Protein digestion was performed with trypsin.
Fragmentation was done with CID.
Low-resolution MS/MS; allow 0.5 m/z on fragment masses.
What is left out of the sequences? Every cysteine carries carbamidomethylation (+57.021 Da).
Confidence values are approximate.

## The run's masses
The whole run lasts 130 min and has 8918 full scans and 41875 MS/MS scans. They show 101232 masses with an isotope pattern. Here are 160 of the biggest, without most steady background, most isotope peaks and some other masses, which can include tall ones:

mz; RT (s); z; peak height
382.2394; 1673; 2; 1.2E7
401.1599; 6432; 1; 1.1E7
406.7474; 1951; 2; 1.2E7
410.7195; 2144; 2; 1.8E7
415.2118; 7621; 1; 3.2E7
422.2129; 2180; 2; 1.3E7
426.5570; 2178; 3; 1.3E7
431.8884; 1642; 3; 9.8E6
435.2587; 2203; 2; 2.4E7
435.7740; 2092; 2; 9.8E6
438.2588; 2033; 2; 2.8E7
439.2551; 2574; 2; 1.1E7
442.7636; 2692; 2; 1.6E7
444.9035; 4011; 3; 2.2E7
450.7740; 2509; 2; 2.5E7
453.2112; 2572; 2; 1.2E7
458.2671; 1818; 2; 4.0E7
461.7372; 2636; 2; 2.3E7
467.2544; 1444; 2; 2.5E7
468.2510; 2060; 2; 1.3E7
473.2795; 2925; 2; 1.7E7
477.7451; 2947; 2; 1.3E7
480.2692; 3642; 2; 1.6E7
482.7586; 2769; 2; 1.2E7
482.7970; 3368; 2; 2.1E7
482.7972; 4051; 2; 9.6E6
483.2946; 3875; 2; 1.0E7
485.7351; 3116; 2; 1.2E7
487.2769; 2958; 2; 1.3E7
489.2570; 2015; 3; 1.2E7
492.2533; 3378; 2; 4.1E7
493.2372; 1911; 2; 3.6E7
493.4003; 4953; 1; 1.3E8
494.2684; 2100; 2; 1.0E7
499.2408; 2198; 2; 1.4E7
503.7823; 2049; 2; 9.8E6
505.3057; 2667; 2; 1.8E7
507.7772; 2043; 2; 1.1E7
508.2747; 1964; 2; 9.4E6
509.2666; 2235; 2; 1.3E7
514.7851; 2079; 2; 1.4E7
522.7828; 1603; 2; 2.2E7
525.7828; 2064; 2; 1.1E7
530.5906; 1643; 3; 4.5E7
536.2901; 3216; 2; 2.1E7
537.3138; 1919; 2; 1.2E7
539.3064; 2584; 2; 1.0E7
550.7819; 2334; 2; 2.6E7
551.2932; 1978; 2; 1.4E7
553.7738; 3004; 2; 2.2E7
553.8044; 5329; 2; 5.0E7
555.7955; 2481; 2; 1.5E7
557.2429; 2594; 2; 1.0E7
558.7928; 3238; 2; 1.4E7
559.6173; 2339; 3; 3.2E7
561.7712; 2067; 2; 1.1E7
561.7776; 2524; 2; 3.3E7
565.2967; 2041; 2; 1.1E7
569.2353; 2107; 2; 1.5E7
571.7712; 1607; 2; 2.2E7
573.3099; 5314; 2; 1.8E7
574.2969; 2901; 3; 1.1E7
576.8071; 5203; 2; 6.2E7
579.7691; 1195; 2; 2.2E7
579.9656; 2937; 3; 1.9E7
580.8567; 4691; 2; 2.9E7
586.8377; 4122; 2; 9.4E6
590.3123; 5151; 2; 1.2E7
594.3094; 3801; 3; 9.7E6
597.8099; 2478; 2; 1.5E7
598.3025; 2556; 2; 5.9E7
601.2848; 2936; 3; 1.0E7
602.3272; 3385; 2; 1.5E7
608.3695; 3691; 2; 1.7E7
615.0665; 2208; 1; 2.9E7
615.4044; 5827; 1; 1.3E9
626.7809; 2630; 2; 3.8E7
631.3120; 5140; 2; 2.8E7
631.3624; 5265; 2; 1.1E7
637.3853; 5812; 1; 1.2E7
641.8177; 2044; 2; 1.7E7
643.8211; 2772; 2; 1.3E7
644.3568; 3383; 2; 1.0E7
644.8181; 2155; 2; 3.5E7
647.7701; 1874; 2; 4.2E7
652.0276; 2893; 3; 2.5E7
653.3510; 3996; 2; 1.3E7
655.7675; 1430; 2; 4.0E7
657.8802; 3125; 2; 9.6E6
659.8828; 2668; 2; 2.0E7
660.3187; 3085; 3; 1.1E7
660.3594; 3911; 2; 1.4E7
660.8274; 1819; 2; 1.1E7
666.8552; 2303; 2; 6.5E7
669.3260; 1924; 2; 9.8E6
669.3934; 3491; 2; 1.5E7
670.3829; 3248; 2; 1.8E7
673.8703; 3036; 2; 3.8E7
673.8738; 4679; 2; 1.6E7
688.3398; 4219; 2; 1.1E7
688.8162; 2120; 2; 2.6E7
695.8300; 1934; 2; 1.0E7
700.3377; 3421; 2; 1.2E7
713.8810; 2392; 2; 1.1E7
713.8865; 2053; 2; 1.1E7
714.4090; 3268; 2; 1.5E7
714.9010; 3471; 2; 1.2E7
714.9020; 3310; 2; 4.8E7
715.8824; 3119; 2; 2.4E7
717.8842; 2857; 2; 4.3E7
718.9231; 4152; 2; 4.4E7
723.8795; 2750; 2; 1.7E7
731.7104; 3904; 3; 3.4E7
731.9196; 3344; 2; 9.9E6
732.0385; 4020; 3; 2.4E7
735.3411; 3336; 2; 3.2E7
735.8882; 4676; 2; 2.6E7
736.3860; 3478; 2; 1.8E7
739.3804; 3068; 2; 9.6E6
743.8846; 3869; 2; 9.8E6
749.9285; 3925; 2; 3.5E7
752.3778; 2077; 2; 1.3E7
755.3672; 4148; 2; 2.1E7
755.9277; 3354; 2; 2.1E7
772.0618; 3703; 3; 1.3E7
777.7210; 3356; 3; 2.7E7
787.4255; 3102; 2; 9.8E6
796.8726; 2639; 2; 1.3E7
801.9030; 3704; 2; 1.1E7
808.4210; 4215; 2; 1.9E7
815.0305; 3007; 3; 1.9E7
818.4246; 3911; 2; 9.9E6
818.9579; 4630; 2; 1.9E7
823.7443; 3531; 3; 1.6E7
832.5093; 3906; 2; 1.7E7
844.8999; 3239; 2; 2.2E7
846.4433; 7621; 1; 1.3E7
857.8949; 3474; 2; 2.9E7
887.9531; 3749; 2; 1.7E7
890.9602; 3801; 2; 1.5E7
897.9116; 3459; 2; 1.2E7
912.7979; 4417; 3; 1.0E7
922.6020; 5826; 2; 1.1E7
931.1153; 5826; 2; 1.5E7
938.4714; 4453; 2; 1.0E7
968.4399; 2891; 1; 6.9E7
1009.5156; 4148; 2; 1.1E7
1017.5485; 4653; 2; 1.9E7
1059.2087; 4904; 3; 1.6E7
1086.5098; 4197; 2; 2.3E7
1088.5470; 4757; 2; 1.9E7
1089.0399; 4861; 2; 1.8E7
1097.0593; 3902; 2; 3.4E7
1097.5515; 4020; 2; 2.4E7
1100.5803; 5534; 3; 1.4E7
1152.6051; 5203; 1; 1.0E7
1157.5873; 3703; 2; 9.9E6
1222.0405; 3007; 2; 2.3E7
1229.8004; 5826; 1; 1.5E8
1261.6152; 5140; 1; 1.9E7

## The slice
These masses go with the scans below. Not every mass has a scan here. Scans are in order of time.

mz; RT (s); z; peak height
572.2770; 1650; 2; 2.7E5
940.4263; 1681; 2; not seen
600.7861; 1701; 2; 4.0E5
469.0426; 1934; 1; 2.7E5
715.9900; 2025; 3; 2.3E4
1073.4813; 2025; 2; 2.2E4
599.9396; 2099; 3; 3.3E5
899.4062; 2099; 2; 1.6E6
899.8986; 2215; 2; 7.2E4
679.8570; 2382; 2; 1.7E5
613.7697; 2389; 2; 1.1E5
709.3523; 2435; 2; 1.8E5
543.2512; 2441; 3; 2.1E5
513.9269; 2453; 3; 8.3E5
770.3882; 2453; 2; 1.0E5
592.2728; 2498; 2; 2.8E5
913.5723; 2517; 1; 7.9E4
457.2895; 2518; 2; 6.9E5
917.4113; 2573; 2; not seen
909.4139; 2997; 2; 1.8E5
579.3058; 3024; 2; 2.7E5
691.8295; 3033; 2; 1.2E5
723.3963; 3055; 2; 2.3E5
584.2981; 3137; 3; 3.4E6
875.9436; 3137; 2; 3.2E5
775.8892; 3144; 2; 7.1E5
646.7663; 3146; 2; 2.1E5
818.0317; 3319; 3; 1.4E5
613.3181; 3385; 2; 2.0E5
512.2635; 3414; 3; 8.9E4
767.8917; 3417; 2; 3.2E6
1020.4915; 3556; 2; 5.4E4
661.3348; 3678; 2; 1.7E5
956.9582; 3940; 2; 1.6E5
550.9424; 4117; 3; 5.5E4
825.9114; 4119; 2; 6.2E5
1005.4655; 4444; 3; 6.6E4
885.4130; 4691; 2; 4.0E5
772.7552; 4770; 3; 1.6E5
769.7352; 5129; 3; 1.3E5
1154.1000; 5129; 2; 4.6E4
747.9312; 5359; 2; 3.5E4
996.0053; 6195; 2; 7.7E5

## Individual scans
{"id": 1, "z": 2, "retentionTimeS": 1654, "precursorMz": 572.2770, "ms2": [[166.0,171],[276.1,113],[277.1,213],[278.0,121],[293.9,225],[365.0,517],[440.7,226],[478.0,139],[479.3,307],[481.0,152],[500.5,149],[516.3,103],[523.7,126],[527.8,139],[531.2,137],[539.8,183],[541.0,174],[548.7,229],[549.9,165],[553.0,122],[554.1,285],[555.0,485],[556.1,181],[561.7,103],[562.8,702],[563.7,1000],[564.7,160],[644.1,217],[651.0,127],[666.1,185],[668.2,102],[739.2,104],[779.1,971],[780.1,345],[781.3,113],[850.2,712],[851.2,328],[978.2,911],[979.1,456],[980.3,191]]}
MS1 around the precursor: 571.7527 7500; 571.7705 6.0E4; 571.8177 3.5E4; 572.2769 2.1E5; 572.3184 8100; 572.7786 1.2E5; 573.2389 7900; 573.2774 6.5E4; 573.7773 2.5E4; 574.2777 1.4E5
Match: VSGGDHILAQM(ox)
Estimated probability: 99%
Peak identities: 166.0 y1+; 277.1 b6++ or y2-NH3+; 293.9 y2+; 365.0 y3+; 478.0 y4+; 479.3 y9++; 553.0 b6+; 562.8 prec-H2O++; 666.1 b7+; 779.1 b8+; 780.1 b8+ isotope; 850.2 b9+; 851.2 b9+ isotope; 978.2 b10+; 979.1 b10+ isotope

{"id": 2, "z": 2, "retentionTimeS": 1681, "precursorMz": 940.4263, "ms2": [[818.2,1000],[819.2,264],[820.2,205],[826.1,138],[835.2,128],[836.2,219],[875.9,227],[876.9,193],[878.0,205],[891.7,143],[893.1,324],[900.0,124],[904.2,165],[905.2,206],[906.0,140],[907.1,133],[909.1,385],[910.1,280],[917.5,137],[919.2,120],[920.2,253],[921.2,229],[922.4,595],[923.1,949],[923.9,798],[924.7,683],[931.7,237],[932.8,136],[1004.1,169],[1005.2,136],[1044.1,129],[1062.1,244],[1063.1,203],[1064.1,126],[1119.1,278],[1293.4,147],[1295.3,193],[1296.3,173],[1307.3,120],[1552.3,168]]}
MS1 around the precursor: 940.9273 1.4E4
Match: ASAVDESTDGEPETASVSK
Estimated probability: 90%
Peak identities: 818.2 y8+; 819.2 y8+ isotope; 875.9 b9+; 1004.1 y10+; 1005.2 y10+ isotope; 1044.1 b11-H2O+; 1062.1 b11+; 1063.1 b11+ isotope; 1119.1 y11+; 1307.3 y13+

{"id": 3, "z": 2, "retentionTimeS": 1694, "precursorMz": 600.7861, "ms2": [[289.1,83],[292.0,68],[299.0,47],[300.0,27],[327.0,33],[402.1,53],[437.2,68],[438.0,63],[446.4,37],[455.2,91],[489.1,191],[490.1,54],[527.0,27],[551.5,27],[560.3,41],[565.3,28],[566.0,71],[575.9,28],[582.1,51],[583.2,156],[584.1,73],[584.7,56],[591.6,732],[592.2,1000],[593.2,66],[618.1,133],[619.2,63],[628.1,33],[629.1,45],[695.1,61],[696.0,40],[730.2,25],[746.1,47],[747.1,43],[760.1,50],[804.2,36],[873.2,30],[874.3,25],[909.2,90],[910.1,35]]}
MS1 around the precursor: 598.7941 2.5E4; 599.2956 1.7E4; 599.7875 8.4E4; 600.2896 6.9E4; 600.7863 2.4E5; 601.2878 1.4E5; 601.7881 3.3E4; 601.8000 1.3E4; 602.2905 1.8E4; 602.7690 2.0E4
Match: QYYQESLNR
Estimated probability: 99%
Peak identities: 289.1 y2+; 292.0 b2+; 402.1 y3+; 455.2 b3+ or y7++; 489.1 y4+; 490.1 y4+ isotope; 566.0 b4-NH3+; 583.2 b4+; 584.1 b4+ isotope; 591.6 prec-H2O++; 618.1 y5+; 619.2 y5+ isotope; 695.1 b5-NH3+; 746.1 y6+; 909.2 y7+; 910.1 y7+ isotope

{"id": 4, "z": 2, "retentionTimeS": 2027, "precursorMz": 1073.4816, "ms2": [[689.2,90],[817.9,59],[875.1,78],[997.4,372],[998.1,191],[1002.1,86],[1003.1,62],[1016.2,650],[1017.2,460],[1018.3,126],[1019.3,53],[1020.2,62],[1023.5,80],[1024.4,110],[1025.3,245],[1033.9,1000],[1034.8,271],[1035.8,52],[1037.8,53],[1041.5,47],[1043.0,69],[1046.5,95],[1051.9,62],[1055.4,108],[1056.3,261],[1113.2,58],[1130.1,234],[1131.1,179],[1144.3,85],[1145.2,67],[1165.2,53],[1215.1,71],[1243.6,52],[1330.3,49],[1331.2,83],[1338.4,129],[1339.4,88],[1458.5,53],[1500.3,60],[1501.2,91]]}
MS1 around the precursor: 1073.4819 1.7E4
Match: SQDVEEQDAQPTENIASER
Estimated probability: 90%
Peak identities: 689.2 y6+; 817.9 y7+; 998.1 y9-H2O+; 1002.1 b9+; 1003.1 b9+ isotope; 1016.2 y9+; 1017.2 y9+ isotope; 1113.2 b10-NH3+; 1130.1 b10+; 1131.1 b10+ isotope; 1144.3 y10+; 1145.2 y10+ isotope; 1330.3 y12+; 1458.5 y13+

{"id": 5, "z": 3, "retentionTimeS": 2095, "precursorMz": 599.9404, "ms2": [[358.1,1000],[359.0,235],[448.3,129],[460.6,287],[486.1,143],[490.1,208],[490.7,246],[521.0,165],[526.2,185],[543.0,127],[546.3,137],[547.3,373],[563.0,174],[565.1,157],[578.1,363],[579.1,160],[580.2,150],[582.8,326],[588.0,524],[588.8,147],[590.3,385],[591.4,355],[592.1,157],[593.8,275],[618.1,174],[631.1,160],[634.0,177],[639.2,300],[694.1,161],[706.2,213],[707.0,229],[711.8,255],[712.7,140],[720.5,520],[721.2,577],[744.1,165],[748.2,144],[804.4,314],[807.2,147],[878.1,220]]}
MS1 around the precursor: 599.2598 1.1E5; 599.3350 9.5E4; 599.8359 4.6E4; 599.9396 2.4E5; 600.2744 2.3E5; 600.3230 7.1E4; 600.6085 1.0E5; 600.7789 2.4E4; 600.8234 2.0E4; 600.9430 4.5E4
Match: TAENFANATGDQGYPGGK
Estimated probability: 99%
Peak identities: 358.1 y4+; 359.0 y4+ isotope; 460.6 b9++; 490.1 y10++; 521.0 y5+; 563.0 b5+; 578.1 y6+; 579.1 y6+ isotope; 582.8 y12++; 593.8 prec-H2O+++; 618.1 y13++; 634.0 b6+; 639.2 b13++; 706.2 y7+; 711.8 b14-H2O++; 721.2 b14++; 748.2 b7+; 878.1 y9+

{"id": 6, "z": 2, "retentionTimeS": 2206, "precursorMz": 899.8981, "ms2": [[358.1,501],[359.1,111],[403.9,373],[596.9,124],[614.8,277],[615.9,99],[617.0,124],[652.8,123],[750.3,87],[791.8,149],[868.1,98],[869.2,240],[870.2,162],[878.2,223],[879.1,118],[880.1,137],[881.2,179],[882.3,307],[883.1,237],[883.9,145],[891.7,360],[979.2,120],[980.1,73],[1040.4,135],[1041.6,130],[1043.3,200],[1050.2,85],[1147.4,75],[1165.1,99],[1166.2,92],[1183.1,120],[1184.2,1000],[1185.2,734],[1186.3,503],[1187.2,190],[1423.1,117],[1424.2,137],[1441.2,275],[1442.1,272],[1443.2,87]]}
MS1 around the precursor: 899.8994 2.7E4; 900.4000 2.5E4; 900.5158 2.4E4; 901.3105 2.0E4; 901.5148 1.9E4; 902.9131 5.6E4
Match: TAENFAN(deam)ATGDQGYPGGK
Estimated probability: 60%
Could also be: TAEN(deam)FANATGDQGYPGGK (20%)
Peak identities for the leading candidate: 358.1 y4+; 359.1 y4+ isotope; 617.0 b6-NH3+; 878.2 y9+; 879.1 y9+ isotope; 891.7 prec-NH3++; 979.2 y10+; 980.1 y10+ isotope; 1050.2 y11+; 1147.4 y12-H2O+; 1165.1 y12+; 1441.2 b14+; 1442.1 b14+ isotope

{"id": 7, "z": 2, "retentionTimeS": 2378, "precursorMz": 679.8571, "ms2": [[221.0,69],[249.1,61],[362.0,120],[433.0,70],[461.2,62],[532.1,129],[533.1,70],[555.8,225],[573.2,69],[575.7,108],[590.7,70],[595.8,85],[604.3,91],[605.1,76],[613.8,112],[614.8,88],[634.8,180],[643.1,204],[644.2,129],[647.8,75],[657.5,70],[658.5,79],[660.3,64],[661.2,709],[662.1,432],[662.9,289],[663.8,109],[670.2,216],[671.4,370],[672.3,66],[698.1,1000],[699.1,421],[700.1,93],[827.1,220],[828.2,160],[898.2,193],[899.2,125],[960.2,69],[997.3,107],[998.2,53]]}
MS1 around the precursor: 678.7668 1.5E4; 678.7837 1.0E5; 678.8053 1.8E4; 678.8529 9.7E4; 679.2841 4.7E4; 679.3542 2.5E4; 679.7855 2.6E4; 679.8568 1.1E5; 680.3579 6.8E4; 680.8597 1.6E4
Match: TFIVAEPGPQGSR
Estimated probability: 90%
Peak identities: 221.0 a2+; 249.1 b2+; 362.0 b3+; 433.0 a4+; 461.2 b4+; 532.1 b5+; 555.8 y11++; 643.1 b6-H2O+; 661.2 b6+; 698.1 y7+; 699.1 y7+ isotope; 827.1 y8+; 898.2 y9+; 899.2 y9+ isotope; 997.3 y10+; 998.2 y10+ isotope

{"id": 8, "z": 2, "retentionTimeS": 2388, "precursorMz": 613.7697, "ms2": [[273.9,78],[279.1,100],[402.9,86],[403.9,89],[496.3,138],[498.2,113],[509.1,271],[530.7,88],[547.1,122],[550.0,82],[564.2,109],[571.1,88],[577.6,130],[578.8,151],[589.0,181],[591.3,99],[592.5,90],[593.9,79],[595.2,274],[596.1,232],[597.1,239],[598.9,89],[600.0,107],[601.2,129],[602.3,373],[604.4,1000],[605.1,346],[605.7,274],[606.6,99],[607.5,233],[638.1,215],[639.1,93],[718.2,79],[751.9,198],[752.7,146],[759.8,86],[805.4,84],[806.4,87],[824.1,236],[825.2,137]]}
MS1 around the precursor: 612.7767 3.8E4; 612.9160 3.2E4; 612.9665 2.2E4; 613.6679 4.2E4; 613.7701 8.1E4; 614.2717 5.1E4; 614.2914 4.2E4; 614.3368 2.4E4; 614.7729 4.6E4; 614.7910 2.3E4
Match: TGDEWEFNTK
Estimated probability: 90%
Peak identities: 273.9 b3+; 402.9 b4+; 509.1 y4+; 571.1 b5-H2O+; 589.0 b5+; 604.4 prec-H2O++; 638.1 y5+; 639.1 y5+ isotope; 718.2 b6+; 824.1 y6+; 825.2 y6+ isotope

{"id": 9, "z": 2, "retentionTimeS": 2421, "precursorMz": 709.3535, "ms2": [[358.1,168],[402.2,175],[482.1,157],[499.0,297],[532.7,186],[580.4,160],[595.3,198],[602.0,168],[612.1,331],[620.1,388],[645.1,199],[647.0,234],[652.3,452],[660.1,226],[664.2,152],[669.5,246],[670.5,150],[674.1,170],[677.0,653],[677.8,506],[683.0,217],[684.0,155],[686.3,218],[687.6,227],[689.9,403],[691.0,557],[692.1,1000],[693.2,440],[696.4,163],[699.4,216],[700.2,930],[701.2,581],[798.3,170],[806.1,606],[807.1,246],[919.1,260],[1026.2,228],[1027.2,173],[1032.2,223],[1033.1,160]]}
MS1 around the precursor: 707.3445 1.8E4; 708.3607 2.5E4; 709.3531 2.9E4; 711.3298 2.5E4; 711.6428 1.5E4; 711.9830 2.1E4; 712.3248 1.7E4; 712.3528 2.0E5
Match: ASNILLDADM(ox)NPK
Estimated probability: 70%
Could also be: ASNILLDSDMNPK (10%)
Peak identities for the leading candidate: 358.1 y3+; 482.1 b5-NH3+; 499.0 b5+; 602.0 y5-H2O+; 612.1 b6+; 620.1 y5+; 674.1 y12++ or y6-NH3+; 691.0 y6+; 700.2 prec-H2O++; 798.3 b8+; 806.1 y7+; 807.1 y7+ isotope; 919.1 y8+; 1032.2 y9+; 1033.1 y9+ isotope

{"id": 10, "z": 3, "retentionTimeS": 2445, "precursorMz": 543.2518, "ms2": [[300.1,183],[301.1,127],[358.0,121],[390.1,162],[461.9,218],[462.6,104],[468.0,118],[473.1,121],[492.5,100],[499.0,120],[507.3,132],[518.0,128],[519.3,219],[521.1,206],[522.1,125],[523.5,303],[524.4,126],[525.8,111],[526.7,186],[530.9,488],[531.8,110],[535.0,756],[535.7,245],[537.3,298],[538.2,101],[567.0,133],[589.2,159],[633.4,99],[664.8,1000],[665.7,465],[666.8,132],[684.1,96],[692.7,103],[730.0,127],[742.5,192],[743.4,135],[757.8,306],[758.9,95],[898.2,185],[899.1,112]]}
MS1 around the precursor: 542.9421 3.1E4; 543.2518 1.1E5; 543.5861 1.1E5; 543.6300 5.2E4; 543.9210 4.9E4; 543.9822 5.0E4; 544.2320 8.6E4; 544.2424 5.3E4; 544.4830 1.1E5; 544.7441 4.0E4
Match: LWNYDHDPEDVPK
Estimated probability: 35%
Peak identities: 300.1 b2+; 526.7 y9++; 537.3 prec-H2O+++; 664.8 y11++; 692.7 b11++; 757.8 y12++

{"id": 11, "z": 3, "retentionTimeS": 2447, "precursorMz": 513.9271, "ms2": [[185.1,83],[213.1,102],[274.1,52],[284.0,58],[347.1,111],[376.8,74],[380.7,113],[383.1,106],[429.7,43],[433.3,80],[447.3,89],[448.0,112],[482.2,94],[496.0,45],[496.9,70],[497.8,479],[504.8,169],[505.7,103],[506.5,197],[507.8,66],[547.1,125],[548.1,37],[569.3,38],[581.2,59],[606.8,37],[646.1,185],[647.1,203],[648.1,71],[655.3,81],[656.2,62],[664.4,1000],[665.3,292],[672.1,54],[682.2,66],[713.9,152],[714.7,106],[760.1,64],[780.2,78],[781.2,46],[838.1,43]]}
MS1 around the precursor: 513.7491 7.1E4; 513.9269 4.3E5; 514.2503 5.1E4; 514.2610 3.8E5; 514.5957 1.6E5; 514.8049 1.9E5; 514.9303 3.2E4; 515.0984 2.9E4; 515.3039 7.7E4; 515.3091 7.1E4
Match: LVAHEDDLGENSIK
Estimated probability: 99%
Peak identities: 185.1 a2+; 213.1 b2+; 284.0 b3+; 347.1 y3+; 380.7 y7++; 447.3 b8++; 647.1 y6+; 648.1 y6+ isotope; 655.3 y12-H2O++; 664.4 y12++; 713.9 y13++; 760.1 y7+; 780.2 b7+; 781.2 b7+ isotope

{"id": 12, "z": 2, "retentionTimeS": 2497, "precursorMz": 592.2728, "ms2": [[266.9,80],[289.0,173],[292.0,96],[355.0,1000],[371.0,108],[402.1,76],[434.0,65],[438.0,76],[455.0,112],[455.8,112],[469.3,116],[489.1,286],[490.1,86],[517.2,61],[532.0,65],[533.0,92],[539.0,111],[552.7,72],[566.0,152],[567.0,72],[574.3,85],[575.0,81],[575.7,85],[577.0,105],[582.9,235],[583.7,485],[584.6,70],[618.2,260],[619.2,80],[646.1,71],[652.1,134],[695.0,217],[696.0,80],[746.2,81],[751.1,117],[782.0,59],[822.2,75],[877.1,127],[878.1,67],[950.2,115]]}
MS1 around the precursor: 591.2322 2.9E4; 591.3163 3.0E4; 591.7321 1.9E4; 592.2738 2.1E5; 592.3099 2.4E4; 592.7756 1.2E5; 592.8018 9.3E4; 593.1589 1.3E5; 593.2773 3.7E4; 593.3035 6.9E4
Against scan 3, the neutral mass is about 17.03 Da lighter. Recurring here: scan 3's y2+, y3+, y4+, y5+ and y6+. Shifted by that mass: that scan's b4+ to 566.0.
Match: (pyro)-QYYQESLNR
Estimated probability: 99%
Peak identities: 289.0 y2+; 402.1 y3+; 438.0 b3+; 455.0 y7++; 489.1 y4+; 490.1 y4+ isotope; 566.0 b4+; 567.0 b4+ isotope; 618.2 y5+; 619.2 y5+ isotope; 695.0 b5+; 696.0 b5+ isotope; 746.2 y6+; 782.0 b6+

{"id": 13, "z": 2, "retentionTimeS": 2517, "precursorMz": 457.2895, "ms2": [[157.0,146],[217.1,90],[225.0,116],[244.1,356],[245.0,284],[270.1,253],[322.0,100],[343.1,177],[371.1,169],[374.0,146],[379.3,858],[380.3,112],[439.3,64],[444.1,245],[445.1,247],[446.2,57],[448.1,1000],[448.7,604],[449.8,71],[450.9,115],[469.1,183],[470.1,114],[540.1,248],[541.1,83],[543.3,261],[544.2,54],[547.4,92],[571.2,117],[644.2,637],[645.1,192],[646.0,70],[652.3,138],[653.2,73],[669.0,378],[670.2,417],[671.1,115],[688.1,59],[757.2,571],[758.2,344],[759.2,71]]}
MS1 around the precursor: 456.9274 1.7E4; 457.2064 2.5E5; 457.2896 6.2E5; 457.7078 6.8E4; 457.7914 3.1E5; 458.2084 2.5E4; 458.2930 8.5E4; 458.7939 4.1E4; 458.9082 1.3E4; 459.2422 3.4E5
Match: GVLTVTVPK
Estimated probability: 99%
Peak identities: 157.0 b2+; 244.1 y2+; 270.1 b3+; 343.1 y3+; 371.1 b4+; 379.3 y7++; 444.1 y4+; 448.1 prec-H2O++; 543.3 y5+; 544.2 y5+ isotope; 571.2 b6+; 644.2 y6+; 645.1 y6+ isotope; 652.3 b7-H2O+; 653.2 b7-H2O+ isotope; 670.2 b7+; 671.1 b7+ isotope; 757.2 y7+; 758.2 y7+ isotope

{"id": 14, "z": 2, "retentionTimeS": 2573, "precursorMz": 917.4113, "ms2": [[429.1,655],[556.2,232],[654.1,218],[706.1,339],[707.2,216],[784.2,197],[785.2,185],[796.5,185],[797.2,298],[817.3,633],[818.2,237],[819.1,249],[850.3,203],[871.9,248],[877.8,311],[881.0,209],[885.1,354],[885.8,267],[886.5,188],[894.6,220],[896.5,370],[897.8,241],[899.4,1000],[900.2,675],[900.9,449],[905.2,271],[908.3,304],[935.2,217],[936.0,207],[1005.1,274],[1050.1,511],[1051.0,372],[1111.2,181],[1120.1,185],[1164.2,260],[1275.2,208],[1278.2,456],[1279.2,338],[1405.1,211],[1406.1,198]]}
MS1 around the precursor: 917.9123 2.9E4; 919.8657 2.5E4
Match: SLNQLDLDEDDM(ox)PQGK
Estimated probability: 90%
Peak identities: 429.1 y4+; 556.2 b5+; 654.1 b6-NH3+; 784.2 b7+; 817.3 y14++; 899.4 b8+; 900.2 b8+ isotope; 908.3 prec-H2O++; 935.2 y8+

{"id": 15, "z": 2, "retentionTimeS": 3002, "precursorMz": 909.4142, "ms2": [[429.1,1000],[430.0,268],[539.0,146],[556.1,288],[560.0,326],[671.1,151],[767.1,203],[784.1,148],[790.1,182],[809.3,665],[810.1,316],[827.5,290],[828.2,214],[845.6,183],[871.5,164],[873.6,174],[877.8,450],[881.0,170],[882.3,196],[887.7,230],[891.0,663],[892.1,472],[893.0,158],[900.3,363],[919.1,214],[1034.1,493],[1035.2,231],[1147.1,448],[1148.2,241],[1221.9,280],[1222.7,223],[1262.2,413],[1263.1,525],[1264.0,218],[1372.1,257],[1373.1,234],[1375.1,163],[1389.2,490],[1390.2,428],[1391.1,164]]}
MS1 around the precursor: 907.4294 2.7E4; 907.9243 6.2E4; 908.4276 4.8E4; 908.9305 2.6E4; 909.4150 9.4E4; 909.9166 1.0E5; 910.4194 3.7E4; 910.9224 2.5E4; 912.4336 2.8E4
Relative to scan 14, this peptide measures about 15.99 Da lighter. The peaks in common include that scan's b5+, b7+ and y4+. Moved by the same mass, divided by the ion's charge: that scan's y8+ to 919.1, y14++ to 809.3.
Match: SLNQLDLDEDDMPQGK
Estimated probability: 99%
Peak identities: 429.1 y4+; 430.0 y4+ isotope; 539.0 b5-NH3+; 556.1 b5+; 560.0 y5+; 671.1 b6+; 767.1 b7-NH3+; 784.1 b7+; 790.1 y7+; 809.3 y14++; 900.3 prec-H2O++; 919.1 y8+; 1034.1 y9+; 1035.2 y9+ isotope; 1147.1 y10+; 1148.2 y10+ isotope; 1262.2 y11+; 1372.1 b12-NH3+; 1373.1 b12-NH3+ isotope; 1389.2 b12+; 1390.2 b12+ isotope

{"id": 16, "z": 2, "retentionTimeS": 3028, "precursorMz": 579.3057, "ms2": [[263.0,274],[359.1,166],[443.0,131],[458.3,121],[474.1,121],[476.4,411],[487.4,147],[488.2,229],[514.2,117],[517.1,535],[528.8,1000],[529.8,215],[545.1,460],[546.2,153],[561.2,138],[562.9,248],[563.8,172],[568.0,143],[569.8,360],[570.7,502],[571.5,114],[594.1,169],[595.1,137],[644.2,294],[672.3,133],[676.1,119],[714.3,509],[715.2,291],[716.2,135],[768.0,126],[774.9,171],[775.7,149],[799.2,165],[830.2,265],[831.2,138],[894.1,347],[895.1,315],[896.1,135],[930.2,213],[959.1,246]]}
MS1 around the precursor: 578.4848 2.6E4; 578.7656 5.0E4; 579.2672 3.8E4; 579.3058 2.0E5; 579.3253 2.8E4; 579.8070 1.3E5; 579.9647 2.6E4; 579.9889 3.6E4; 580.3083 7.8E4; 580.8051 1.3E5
Match: TPEDAVADVLK
Estimated probability: 99%
Peak identities: 359.1 y3+; 443.0 b4+; 474.1 y4+; 514.2 b5+; 528.8 y10++; 545.1 y5+; 546.2 y5+ isotope; 569.8 prec-H2O++; 644.2 y6+; 715.2 y7+; 716.2 y7+ isotope; 799.2 b8+; 830.2 y8+; 831.2 y8+ isotope

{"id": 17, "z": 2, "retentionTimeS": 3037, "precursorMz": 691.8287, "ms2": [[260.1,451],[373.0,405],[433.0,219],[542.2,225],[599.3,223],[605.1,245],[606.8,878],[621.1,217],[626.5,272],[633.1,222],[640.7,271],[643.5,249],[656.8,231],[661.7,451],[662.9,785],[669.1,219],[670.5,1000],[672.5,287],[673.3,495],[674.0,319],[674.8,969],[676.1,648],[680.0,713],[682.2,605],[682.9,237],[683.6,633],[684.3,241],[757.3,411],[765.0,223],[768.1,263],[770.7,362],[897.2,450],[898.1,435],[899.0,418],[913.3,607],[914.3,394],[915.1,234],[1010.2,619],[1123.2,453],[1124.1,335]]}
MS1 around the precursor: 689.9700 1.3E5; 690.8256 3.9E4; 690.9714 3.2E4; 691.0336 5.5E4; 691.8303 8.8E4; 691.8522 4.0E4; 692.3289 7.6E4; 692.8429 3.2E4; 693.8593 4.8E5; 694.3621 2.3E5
Match: MQILEEAEEYK
Estimated probability: 95%
Peak identities: 260.1 b2+; 373.0 b3+; 621.1 y5-H2O+; 626.5 y10++; 682.9 prec-H2O++; 768.1 y6+; 897.2 y7+; 1010.2 y8+; 1123.2 y9+; 1124.1 y9+ isotope

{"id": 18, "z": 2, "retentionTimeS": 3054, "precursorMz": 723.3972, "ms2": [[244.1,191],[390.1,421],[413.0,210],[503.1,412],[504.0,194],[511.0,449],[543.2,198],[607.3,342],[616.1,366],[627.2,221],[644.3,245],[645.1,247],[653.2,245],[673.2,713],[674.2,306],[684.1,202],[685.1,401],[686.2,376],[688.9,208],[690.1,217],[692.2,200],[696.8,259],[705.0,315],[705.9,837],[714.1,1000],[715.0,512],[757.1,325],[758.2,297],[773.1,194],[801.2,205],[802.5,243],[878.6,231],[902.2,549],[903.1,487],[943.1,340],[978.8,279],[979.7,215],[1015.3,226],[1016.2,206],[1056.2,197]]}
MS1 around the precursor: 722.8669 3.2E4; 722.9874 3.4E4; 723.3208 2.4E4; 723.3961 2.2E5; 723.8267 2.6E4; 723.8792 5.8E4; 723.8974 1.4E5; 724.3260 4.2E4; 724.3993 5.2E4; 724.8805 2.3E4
Match: ITSELTQGIIDAGK
Estimated probability: 99%
Peak identities: 390.1 y4+; 413.0 b4-H2O+; 503.1 y5+; 616.1 y6+; 627.2 b6-H2O+; 645.1 b6+; 673.2 y7+; 674.2 y7+ isotope; 714.1 prec-H2O++; 773.1 b7+; 801.2 y8+; 902.2 y9+; 1015.3 y10+

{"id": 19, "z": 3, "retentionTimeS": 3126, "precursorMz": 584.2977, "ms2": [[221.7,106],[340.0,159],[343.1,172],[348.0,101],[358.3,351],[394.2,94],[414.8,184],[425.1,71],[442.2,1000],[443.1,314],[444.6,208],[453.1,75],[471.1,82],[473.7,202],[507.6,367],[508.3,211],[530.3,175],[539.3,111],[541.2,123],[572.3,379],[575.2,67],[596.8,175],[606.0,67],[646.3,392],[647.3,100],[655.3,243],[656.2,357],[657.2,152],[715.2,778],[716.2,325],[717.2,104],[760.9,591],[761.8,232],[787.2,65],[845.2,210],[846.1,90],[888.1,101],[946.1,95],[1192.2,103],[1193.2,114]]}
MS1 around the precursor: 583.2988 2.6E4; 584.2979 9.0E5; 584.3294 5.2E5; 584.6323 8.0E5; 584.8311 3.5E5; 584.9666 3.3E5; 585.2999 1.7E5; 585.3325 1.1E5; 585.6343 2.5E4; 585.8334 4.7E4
Match: ETPEGHVITMDVPGLR
Estimated probability: 90%
Peak identities: 221.7 y4++; 394.2 y7++; 425.1 y4-NH3+; 442.2 y4+; 443.1 y4+ isotope; 444.6 y8++; 473.7 b9-H2O++; 507.6 y14+++; 539.3 b10-H2O++; 541.2 y5+; 596.8 b11-H2O++; 606.0 b11++; 646.3 b12-H2O++; 655.3 b12++; 656.2 y6+; 657.2 y6+ isotope; 760.9 y14++; 787.2 y7+

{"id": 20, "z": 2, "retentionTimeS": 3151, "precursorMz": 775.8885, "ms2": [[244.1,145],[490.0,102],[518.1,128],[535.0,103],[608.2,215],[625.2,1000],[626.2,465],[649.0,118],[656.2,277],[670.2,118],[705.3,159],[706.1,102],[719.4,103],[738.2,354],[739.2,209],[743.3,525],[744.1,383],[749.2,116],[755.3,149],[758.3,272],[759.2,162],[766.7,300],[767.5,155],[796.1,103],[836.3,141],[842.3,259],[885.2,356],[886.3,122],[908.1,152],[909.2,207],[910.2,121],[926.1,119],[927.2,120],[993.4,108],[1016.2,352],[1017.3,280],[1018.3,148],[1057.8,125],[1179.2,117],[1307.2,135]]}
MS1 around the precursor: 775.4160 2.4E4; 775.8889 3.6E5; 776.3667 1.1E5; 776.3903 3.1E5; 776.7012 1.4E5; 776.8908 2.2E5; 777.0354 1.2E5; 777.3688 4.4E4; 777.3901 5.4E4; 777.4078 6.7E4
Match: LGSNYMM(ox)LPVNAPK
Estimated probability: 95%
Peak identities: 244.1 y2+; 518.1 b5-NH3+; 535.0 b5+; 608.2 y6-NH3+; 625.2 y6+; 626.2 y6+ isotope; 649.0 b6-NH3+; 719.4 y13++; 738.2 y7+; 739.2 y7+ isotope; 766.7 prec-H2O++; 767.5 prec-NH3++; 796.1 b7-NH3+; 885.2 y8+; 886.3 y8+ isotope; 908.1 b8-H2O+; 909.2 b8-NH3+; 910.2 b8-NH3+ isotope; 926.1 b8+; 1016.2 y9+; 1017.3 y9+ isotope; 1179.2 y10+; 1307.2 b12+

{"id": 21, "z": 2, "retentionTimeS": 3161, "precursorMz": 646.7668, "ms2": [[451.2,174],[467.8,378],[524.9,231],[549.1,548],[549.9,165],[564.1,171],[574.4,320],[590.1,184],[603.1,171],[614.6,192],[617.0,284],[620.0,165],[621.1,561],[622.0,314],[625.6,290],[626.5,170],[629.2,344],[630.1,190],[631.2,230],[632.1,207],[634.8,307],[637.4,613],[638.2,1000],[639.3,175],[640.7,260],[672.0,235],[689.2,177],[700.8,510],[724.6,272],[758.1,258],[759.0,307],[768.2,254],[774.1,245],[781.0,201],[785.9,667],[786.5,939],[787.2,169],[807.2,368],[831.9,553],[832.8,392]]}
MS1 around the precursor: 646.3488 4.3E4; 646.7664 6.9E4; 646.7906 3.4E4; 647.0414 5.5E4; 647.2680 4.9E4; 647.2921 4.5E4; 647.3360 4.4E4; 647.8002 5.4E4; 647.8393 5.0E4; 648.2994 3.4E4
Match: M(ox)DDFFPYADR
Estimated probability: 60%
Peak identities: 524.9 b4+; 603.1 y5-H2O+; 621.1 y5+; 637.4 prec-H2O++; 672.0 b5+; 768.2 y6+

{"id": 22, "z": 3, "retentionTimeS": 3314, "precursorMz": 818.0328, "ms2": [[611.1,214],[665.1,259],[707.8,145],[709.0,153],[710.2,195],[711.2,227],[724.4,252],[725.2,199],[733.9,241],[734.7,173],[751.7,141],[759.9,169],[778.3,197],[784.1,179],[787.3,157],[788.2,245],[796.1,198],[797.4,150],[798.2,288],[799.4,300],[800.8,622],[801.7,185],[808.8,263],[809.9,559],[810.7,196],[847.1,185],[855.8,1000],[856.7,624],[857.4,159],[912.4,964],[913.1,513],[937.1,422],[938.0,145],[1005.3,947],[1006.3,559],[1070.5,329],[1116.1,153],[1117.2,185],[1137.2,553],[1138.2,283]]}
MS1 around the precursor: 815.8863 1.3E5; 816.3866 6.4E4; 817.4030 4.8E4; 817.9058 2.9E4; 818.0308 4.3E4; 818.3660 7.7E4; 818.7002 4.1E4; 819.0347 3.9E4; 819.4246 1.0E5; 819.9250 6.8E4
Match: none found

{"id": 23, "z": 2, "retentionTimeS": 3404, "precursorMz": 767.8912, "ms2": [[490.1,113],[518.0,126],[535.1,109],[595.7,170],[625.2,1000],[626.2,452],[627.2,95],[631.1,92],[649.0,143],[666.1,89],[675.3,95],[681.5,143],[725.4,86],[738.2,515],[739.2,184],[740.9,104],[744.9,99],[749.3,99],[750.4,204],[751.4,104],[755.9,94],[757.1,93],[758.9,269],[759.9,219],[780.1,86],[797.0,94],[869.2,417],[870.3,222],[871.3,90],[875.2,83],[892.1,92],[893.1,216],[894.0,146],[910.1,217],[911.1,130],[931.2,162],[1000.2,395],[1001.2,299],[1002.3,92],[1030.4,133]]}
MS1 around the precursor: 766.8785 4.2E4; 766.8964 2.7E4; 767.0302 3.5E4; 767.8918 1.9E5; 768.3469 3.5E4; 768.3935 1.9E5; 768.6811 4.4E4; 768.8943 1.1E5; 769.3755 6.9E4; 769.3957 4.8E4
Against scan 20, this peptide measures about 15.99 Da lighter. Shared peaks include scan 20's b5+, y6+ and y7+. Shifted by that mass: that scan's b8+ to 910.1, y8+ to 869.2, y9+ to 1000.2.
Match: LGSNYMMLPVNAPK
Estimated probability: 90%
Peak identities: 518.0 b5-NH3+; 535.1 b5+; 625.2 y6+; 626.2 y6+ isotope; 649.0 b6-NH3+; 666.1 b6+; 738.2 y7+; 739.2 y7+ isotope; 758.9 prec-H2O++; 780.1 b7-NH3+; 797.0 b7+; 869.2 y8+; 870.3 y8+ isotope; 910.1 b8+; 911.1 b8+ isotope; 1000.2 y9+; 1001.2 y9+ isotope

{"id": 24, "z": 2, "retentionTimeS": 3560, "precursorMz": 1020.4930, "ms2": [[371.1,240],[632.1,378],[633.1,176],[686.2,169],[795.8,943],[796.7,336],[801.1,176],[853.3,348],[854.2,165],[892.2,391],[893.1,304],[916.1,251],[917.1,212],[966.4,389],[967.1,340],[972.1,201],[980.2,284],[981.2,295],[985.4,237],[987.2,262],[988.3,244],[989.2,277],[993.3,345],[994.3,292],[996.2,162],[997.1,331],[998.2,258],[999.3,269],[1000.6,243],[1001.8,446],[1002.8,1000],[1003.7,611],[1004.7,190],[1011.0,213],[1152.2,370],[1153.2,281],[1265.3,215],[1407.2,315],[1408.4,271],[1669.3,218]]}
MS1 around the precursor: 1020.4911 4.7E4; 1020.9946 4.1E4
Match: AFDDPDIIHVDDTVDPVR via the M+1 peak
Estimated probability: 70%
Peak identities: 371.1 y3+; 686.2 y6+; 795.8 y14++; 853.3 y15++; 1011.0 prec-H2O++; 1152.2 y10+; 1153.2 y10+ isotope

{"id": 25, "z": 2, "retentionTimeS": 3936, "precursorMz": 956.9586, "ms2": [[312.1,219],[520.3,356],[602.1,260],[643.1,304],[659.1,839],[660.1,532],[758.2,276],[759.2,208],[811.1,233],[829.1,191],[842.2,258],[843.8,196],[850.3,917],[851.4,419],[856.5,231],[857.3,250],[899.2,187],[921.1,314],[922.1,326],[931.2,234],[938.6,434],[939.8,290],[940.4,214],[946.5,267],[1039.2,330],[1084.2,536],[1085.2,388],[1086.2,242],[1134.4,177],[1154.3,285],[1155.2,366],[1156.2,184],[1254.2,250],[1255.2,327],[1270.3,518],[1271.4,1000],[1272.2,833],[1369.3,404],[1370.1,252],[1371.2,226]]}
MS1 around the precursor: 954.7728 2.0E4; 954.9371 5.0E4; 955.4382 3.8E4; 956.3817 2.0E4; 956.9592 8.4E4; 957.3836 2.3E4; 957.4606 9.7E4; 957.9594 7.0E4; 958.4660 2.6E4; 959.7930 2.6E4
Match: DGASGGVVSVYYVGPDGWK
Estimated probability: 90%
Peak identities: 602.1 y5+; 643.1 b8+; 659.1 y6+; 758.2 y7+; 811.1 b10-H2O+; 829.1 b10+; 899.2 y18++; 921.1 y8+; 1084.2 y9+; 1085.2 y9+ isotope; 1155.2 b12+; 1156.2 b12+ isotope; 1254.2 b13+; 1270.3 y11+; 1369.3 y12+; 1370.1 y12+ isotope

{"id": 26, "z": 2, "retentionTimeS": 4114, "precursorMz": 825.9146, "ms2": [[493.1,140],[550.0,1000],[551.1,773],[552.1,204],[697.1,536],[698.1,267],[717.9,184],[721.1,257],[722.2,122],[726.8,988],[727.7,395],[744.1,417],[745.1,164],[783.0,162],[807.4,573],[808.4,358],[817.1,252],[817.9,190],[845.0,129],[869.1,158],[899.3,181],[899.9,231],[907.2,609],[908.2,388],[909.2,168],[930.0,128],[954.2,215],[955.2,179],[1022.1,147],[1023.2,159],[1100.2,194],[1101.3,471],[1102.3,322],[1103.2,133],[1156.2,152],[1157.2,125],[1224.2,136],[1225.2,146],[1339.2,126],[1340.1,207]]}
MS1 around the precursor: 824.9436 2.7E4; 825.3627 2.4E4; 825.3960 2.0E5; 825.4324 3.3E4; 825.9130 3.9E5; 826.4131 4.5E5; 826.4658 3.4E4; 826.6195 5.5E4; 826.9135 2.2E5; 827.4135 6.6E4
Match: VVLDSDDPLFGGFNR
Estimated probability: 90%
Peak identities: 493.1 y4+; 550.0 y5+; 697.1 y6+; 698.1 y6+ isotope; 726.8 y13++; 744.1 b7+; 745.1 b7+ isotope; 907.2 y8+; 908.2 y8+ isotope; 954.2 b9+; 1101.3 b10+; 1102.3 b10+ isotope; 1224.2 y11+

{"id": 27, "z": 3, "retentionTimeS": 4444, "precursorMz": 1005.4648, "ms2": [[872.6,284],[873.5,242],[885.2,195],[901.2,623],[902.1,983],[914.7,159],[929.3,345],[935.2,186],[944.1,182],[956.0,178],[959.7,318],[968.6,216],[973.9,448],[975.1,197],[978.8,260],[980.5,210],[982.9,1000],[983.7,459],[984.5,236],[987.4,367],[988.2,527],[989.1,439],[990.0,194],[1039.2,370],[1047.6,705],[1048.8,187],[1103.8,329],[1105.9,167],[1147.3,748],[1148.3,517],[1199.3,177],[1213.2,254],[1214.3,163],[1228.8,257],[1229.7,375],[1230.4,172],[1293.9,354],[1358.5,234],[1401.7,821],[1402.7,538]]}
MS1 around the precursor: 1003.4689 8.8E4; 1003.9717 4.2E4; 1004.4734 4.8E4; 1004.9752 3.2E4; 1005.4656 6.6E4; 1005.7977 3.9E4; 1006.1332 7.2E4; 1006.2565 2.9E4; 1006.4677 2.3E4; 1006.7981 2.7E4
Match: VISEEYSLEYGTDIMEMHVGAVEAGER
Estimated probability: 90%
Peak identities: 982.9 y18++; 1047.6 y19++; 1293.9 y23++; 1358.5 y24++; 1401.7 y25++

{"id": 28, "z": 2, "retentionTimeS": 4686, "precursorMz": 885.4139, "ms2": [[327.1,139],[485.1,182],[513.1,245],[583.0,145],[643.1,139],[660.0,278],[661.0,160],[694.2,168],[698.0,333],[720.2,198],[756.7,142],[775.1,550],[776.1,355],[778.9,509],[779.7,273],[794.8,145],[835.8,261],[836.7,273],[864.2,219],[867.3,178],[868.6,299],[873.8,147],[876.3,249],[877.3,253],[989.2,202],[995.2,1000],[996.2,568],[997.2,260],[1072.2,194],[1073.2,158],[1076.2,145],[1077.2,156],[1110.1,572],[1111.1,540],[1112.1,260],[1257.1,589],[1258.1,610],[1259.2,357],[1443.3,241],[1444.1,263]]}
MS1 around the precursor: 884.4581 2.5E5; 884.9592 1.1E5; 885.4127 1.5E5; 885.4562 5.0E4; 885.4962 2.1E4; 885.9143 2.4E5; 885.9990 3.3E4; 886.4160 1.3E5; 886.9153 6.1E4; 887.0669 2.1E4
Match: VNLWFDPSLDYHTY
Estimated probability: 99%
Peak identities: 327.1 b3+; 485.1 a4+; 513.1 b4+; 583.0 y4+; 643.1 b5-NH3+; 660.0 b5+; 698.0 y5+; 775.1 b6+; 776.1 b6+ isotope; 778.9 y12++; 794.8 b13++; 835.8 y13++; 876.3 prec-H2O++; 995.2 y8+; 996.2 y8+ isotope; 1072.2 b9+; 1073.2 b9+ isotope; 1110.1 y9+; 1257.1 y10+; 1443.3 y11+; 1444.1 y11+ isotope

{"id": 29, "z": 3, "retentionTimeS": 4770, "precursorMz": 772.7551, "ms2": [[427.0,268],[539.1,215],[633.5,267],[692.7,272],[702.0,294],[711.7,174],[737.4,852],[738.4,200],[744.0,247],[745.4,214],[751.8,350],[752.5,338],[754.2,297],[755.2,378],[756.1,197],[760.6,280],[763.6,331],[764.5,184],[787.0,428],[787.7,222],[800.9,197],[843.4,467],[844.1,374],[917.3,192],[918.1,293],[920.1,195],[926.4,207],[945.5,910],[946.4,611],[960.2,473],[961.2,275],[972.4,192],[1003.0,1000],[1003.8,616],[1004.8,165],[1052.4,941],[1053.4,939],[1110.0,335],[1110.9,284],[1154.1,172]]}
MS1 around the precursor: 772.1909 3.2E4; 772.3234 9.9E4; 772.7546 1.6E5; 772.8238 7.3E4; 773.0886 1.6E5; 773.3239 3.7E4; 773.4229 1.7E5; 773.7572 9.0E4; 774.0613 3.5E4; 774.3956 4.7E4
Match: PDVDGFLVGGASLKPEFVDIIK
Estimated probability: 90%
Peak identities: 427.0 b4+; 702.0 y20+++; 737.4 y14++; 787.0 y15++; 843.4 b8+ or y16++; 917.3 y17++; 945.5 y18++; 960.2 y8+; 961.2 y8+ isotope; 972.4 b19++; 1003.0 y19++; 1052.4 y20++; 1110.0 y21++

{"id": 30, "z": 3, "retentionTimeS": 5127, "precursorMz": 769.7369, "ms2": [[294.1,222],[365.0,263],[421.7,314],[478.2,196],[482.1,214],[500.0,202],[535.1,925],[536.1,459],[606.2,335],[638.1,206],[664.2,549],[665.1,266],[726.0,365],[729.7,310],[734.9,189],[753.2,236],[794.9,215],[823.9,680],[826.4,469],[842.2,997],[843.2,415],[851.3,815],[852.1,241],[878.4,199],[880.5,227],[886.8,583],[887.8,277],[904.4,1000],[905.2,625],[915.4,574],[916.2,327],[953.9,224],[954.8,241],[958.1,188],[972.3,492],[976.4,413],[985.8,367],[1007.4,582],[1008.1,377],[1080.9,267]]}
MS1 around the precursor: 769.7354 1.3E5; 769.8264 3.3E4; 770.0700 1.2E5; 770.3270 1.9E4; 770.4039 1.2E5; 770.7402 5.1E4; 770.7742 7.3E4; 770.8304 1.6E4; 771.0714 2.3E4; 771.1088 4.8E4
Match: EEAAVGVGTVGSSEAIMLAGLAFK
Estimated probability: 90%
Peak identities: 294.1 y2+; 365.0 y3+; 478.2 y4+; 500.0 b5+; 535.1 y5+; 606.2 y6+; 729.7 b16++; 794.9 b17++; 826.4 y17++; 851.3 b18++; 886.8 b19++; 904.4 y19++; 915.4 b20++; 953.9 y20++; 972.3 b21++; 1007.4 b22++

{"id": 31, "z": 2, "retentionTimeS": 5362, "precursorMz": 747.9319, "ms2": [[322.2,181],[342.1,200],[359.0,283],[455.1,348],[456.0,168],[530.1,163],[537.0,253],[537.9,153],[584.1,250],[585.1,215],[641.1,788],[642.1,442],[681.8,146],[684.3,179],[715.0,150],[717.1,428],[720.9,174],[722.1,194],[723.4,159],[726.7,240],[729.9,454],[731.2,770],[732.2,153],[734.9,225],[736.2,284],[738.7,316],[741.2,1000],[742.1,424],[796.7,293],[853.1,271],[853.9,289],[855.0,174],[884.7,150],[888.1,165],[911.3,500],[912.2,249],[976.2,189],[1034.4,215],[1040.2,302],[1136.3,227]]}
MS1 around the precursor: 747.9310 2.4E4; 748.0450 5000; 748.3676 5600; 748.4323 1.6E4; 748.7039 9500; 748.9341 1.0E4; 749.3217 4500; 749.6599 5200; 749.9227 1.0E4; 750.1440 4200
Match: (ac)-SVLIEGLPDAVALR
Estimated probability: 90%
Peak identities: 342.1 b3+ or y3-NH3+; 359.0 y3+; 455.1 b4+; 584.1 b5+; 641.1 b6+; 736.2 b7-H2O+; 738.7 prec-H2O++; 741.2 y7+; 742.1 y7+ isotope; 911.3 y9+; 912.2 y9+ isotope; 1040.2 y10+; 1136.3 b11+

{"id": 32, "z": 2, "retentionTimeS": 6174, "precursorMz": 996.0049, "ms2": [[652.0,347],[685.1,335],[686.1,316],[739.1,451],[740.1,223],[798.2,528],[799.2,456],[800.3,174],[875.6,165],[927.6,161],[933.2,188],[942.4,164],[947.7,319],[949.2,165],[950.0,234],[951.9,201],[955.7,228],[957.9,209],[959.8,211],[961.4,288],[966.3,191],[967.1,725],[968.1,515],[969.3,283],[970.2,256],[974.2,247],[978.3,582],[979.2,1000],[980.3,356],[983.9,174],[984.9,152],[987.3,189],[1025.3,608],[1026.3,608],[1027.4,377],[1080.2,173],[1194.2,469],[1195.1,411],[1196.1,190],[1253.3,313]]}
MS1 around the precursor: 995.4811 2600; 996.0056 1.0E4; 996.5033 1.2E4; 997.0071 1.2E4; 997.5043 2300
Match: unidentified

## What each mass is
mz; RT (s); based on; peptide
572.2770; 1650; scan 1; VSGGDHILAQM(ox)
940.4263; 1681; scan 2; ASAVDESTDGEPETASVSK
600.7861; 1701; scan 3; QYYQESLNR
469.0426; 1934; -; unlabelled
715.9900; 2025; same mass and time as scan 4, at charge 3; SQDVEEQDAQPTENIASER
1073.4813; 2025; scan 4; SQDVEEQDAQPTENIASER
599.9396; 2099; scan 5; TAENFANATGDQGYPGGK
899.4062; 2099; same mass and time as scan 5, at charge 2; TAENFANATGDQGYPGGK
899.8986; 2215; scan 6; TAENFAN(deam)ATGDQGYPGGK (uncertain)
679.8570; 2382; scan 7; TFIVAEPGPQGSR
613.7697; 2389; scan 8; TGDEWEFNTK
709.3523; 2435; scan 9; ASNILLDADM(ox)NPK (uncertain)
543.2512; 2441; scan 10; LWNYDHDPEDVPK (only a guess)
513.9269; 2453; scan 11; LVAHEDDLGENSIK
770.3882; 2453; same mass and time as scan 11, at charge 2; LVAHEDDLGENSIK
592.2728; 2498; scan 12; (pyro)-QYYQESLNR
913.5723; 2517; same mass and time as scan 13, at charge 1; GVLTVTVPK
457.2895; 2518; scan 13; GVLTVTVPK
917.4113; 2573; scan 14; SLNQLDLDEDDM(ox)PQGK
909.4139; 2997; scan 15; SLNQLDLDEDDMPQGK
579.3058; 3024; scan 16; TPEDAVADVLK
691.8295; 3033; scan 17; MQILEEAEEYK
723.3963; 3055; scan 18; ITSELTQGIIDAGK
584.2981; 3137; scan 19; ETPEGHVITMDVPGLR
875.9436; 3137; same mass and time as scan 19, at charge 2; ETPEGHVITMDVPGLR
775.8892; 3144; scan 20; LGSNYMM(ox)LPVNAPK
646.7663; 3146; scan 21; M(ox)DDFFPYADR (uncertain)
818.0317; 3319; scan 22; unlabelled
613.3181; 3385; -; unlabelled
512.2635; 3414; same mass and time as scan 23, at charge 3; LGSNYMMLPVNAPK
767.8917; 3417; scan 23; LGSNYMMLPVNAPK
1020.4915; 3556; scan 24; AFDDPDIIHVDDTVDPVR via the M+1 peak (uncertain)
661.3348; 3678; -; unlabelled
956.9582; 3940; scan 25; DGASGGVVSVYYVGPDGWK
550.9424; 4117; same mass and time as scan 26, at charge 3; VVLDSDDPLFGGFNR
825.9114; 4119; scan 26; VVLDSDDPLFGGFNR
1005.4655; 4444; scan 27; VISEEYSLEYGTDIMEMHVGAVEAGER
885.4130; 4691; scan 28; VNLWFDPSLDYHTY
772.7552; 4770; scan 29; PDVDGFLVGGASLKPEFVDIIK
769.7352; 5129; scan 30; EEAAVGVGTVGSSEAIMLAGLAFK
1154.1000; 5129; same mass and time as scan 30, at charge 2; EEAAVGVGTVGSSEAIMLAGLAFK
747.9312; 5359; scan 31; (ac)-SVLIEGLPDAVALR
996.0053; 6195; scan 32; unlabelled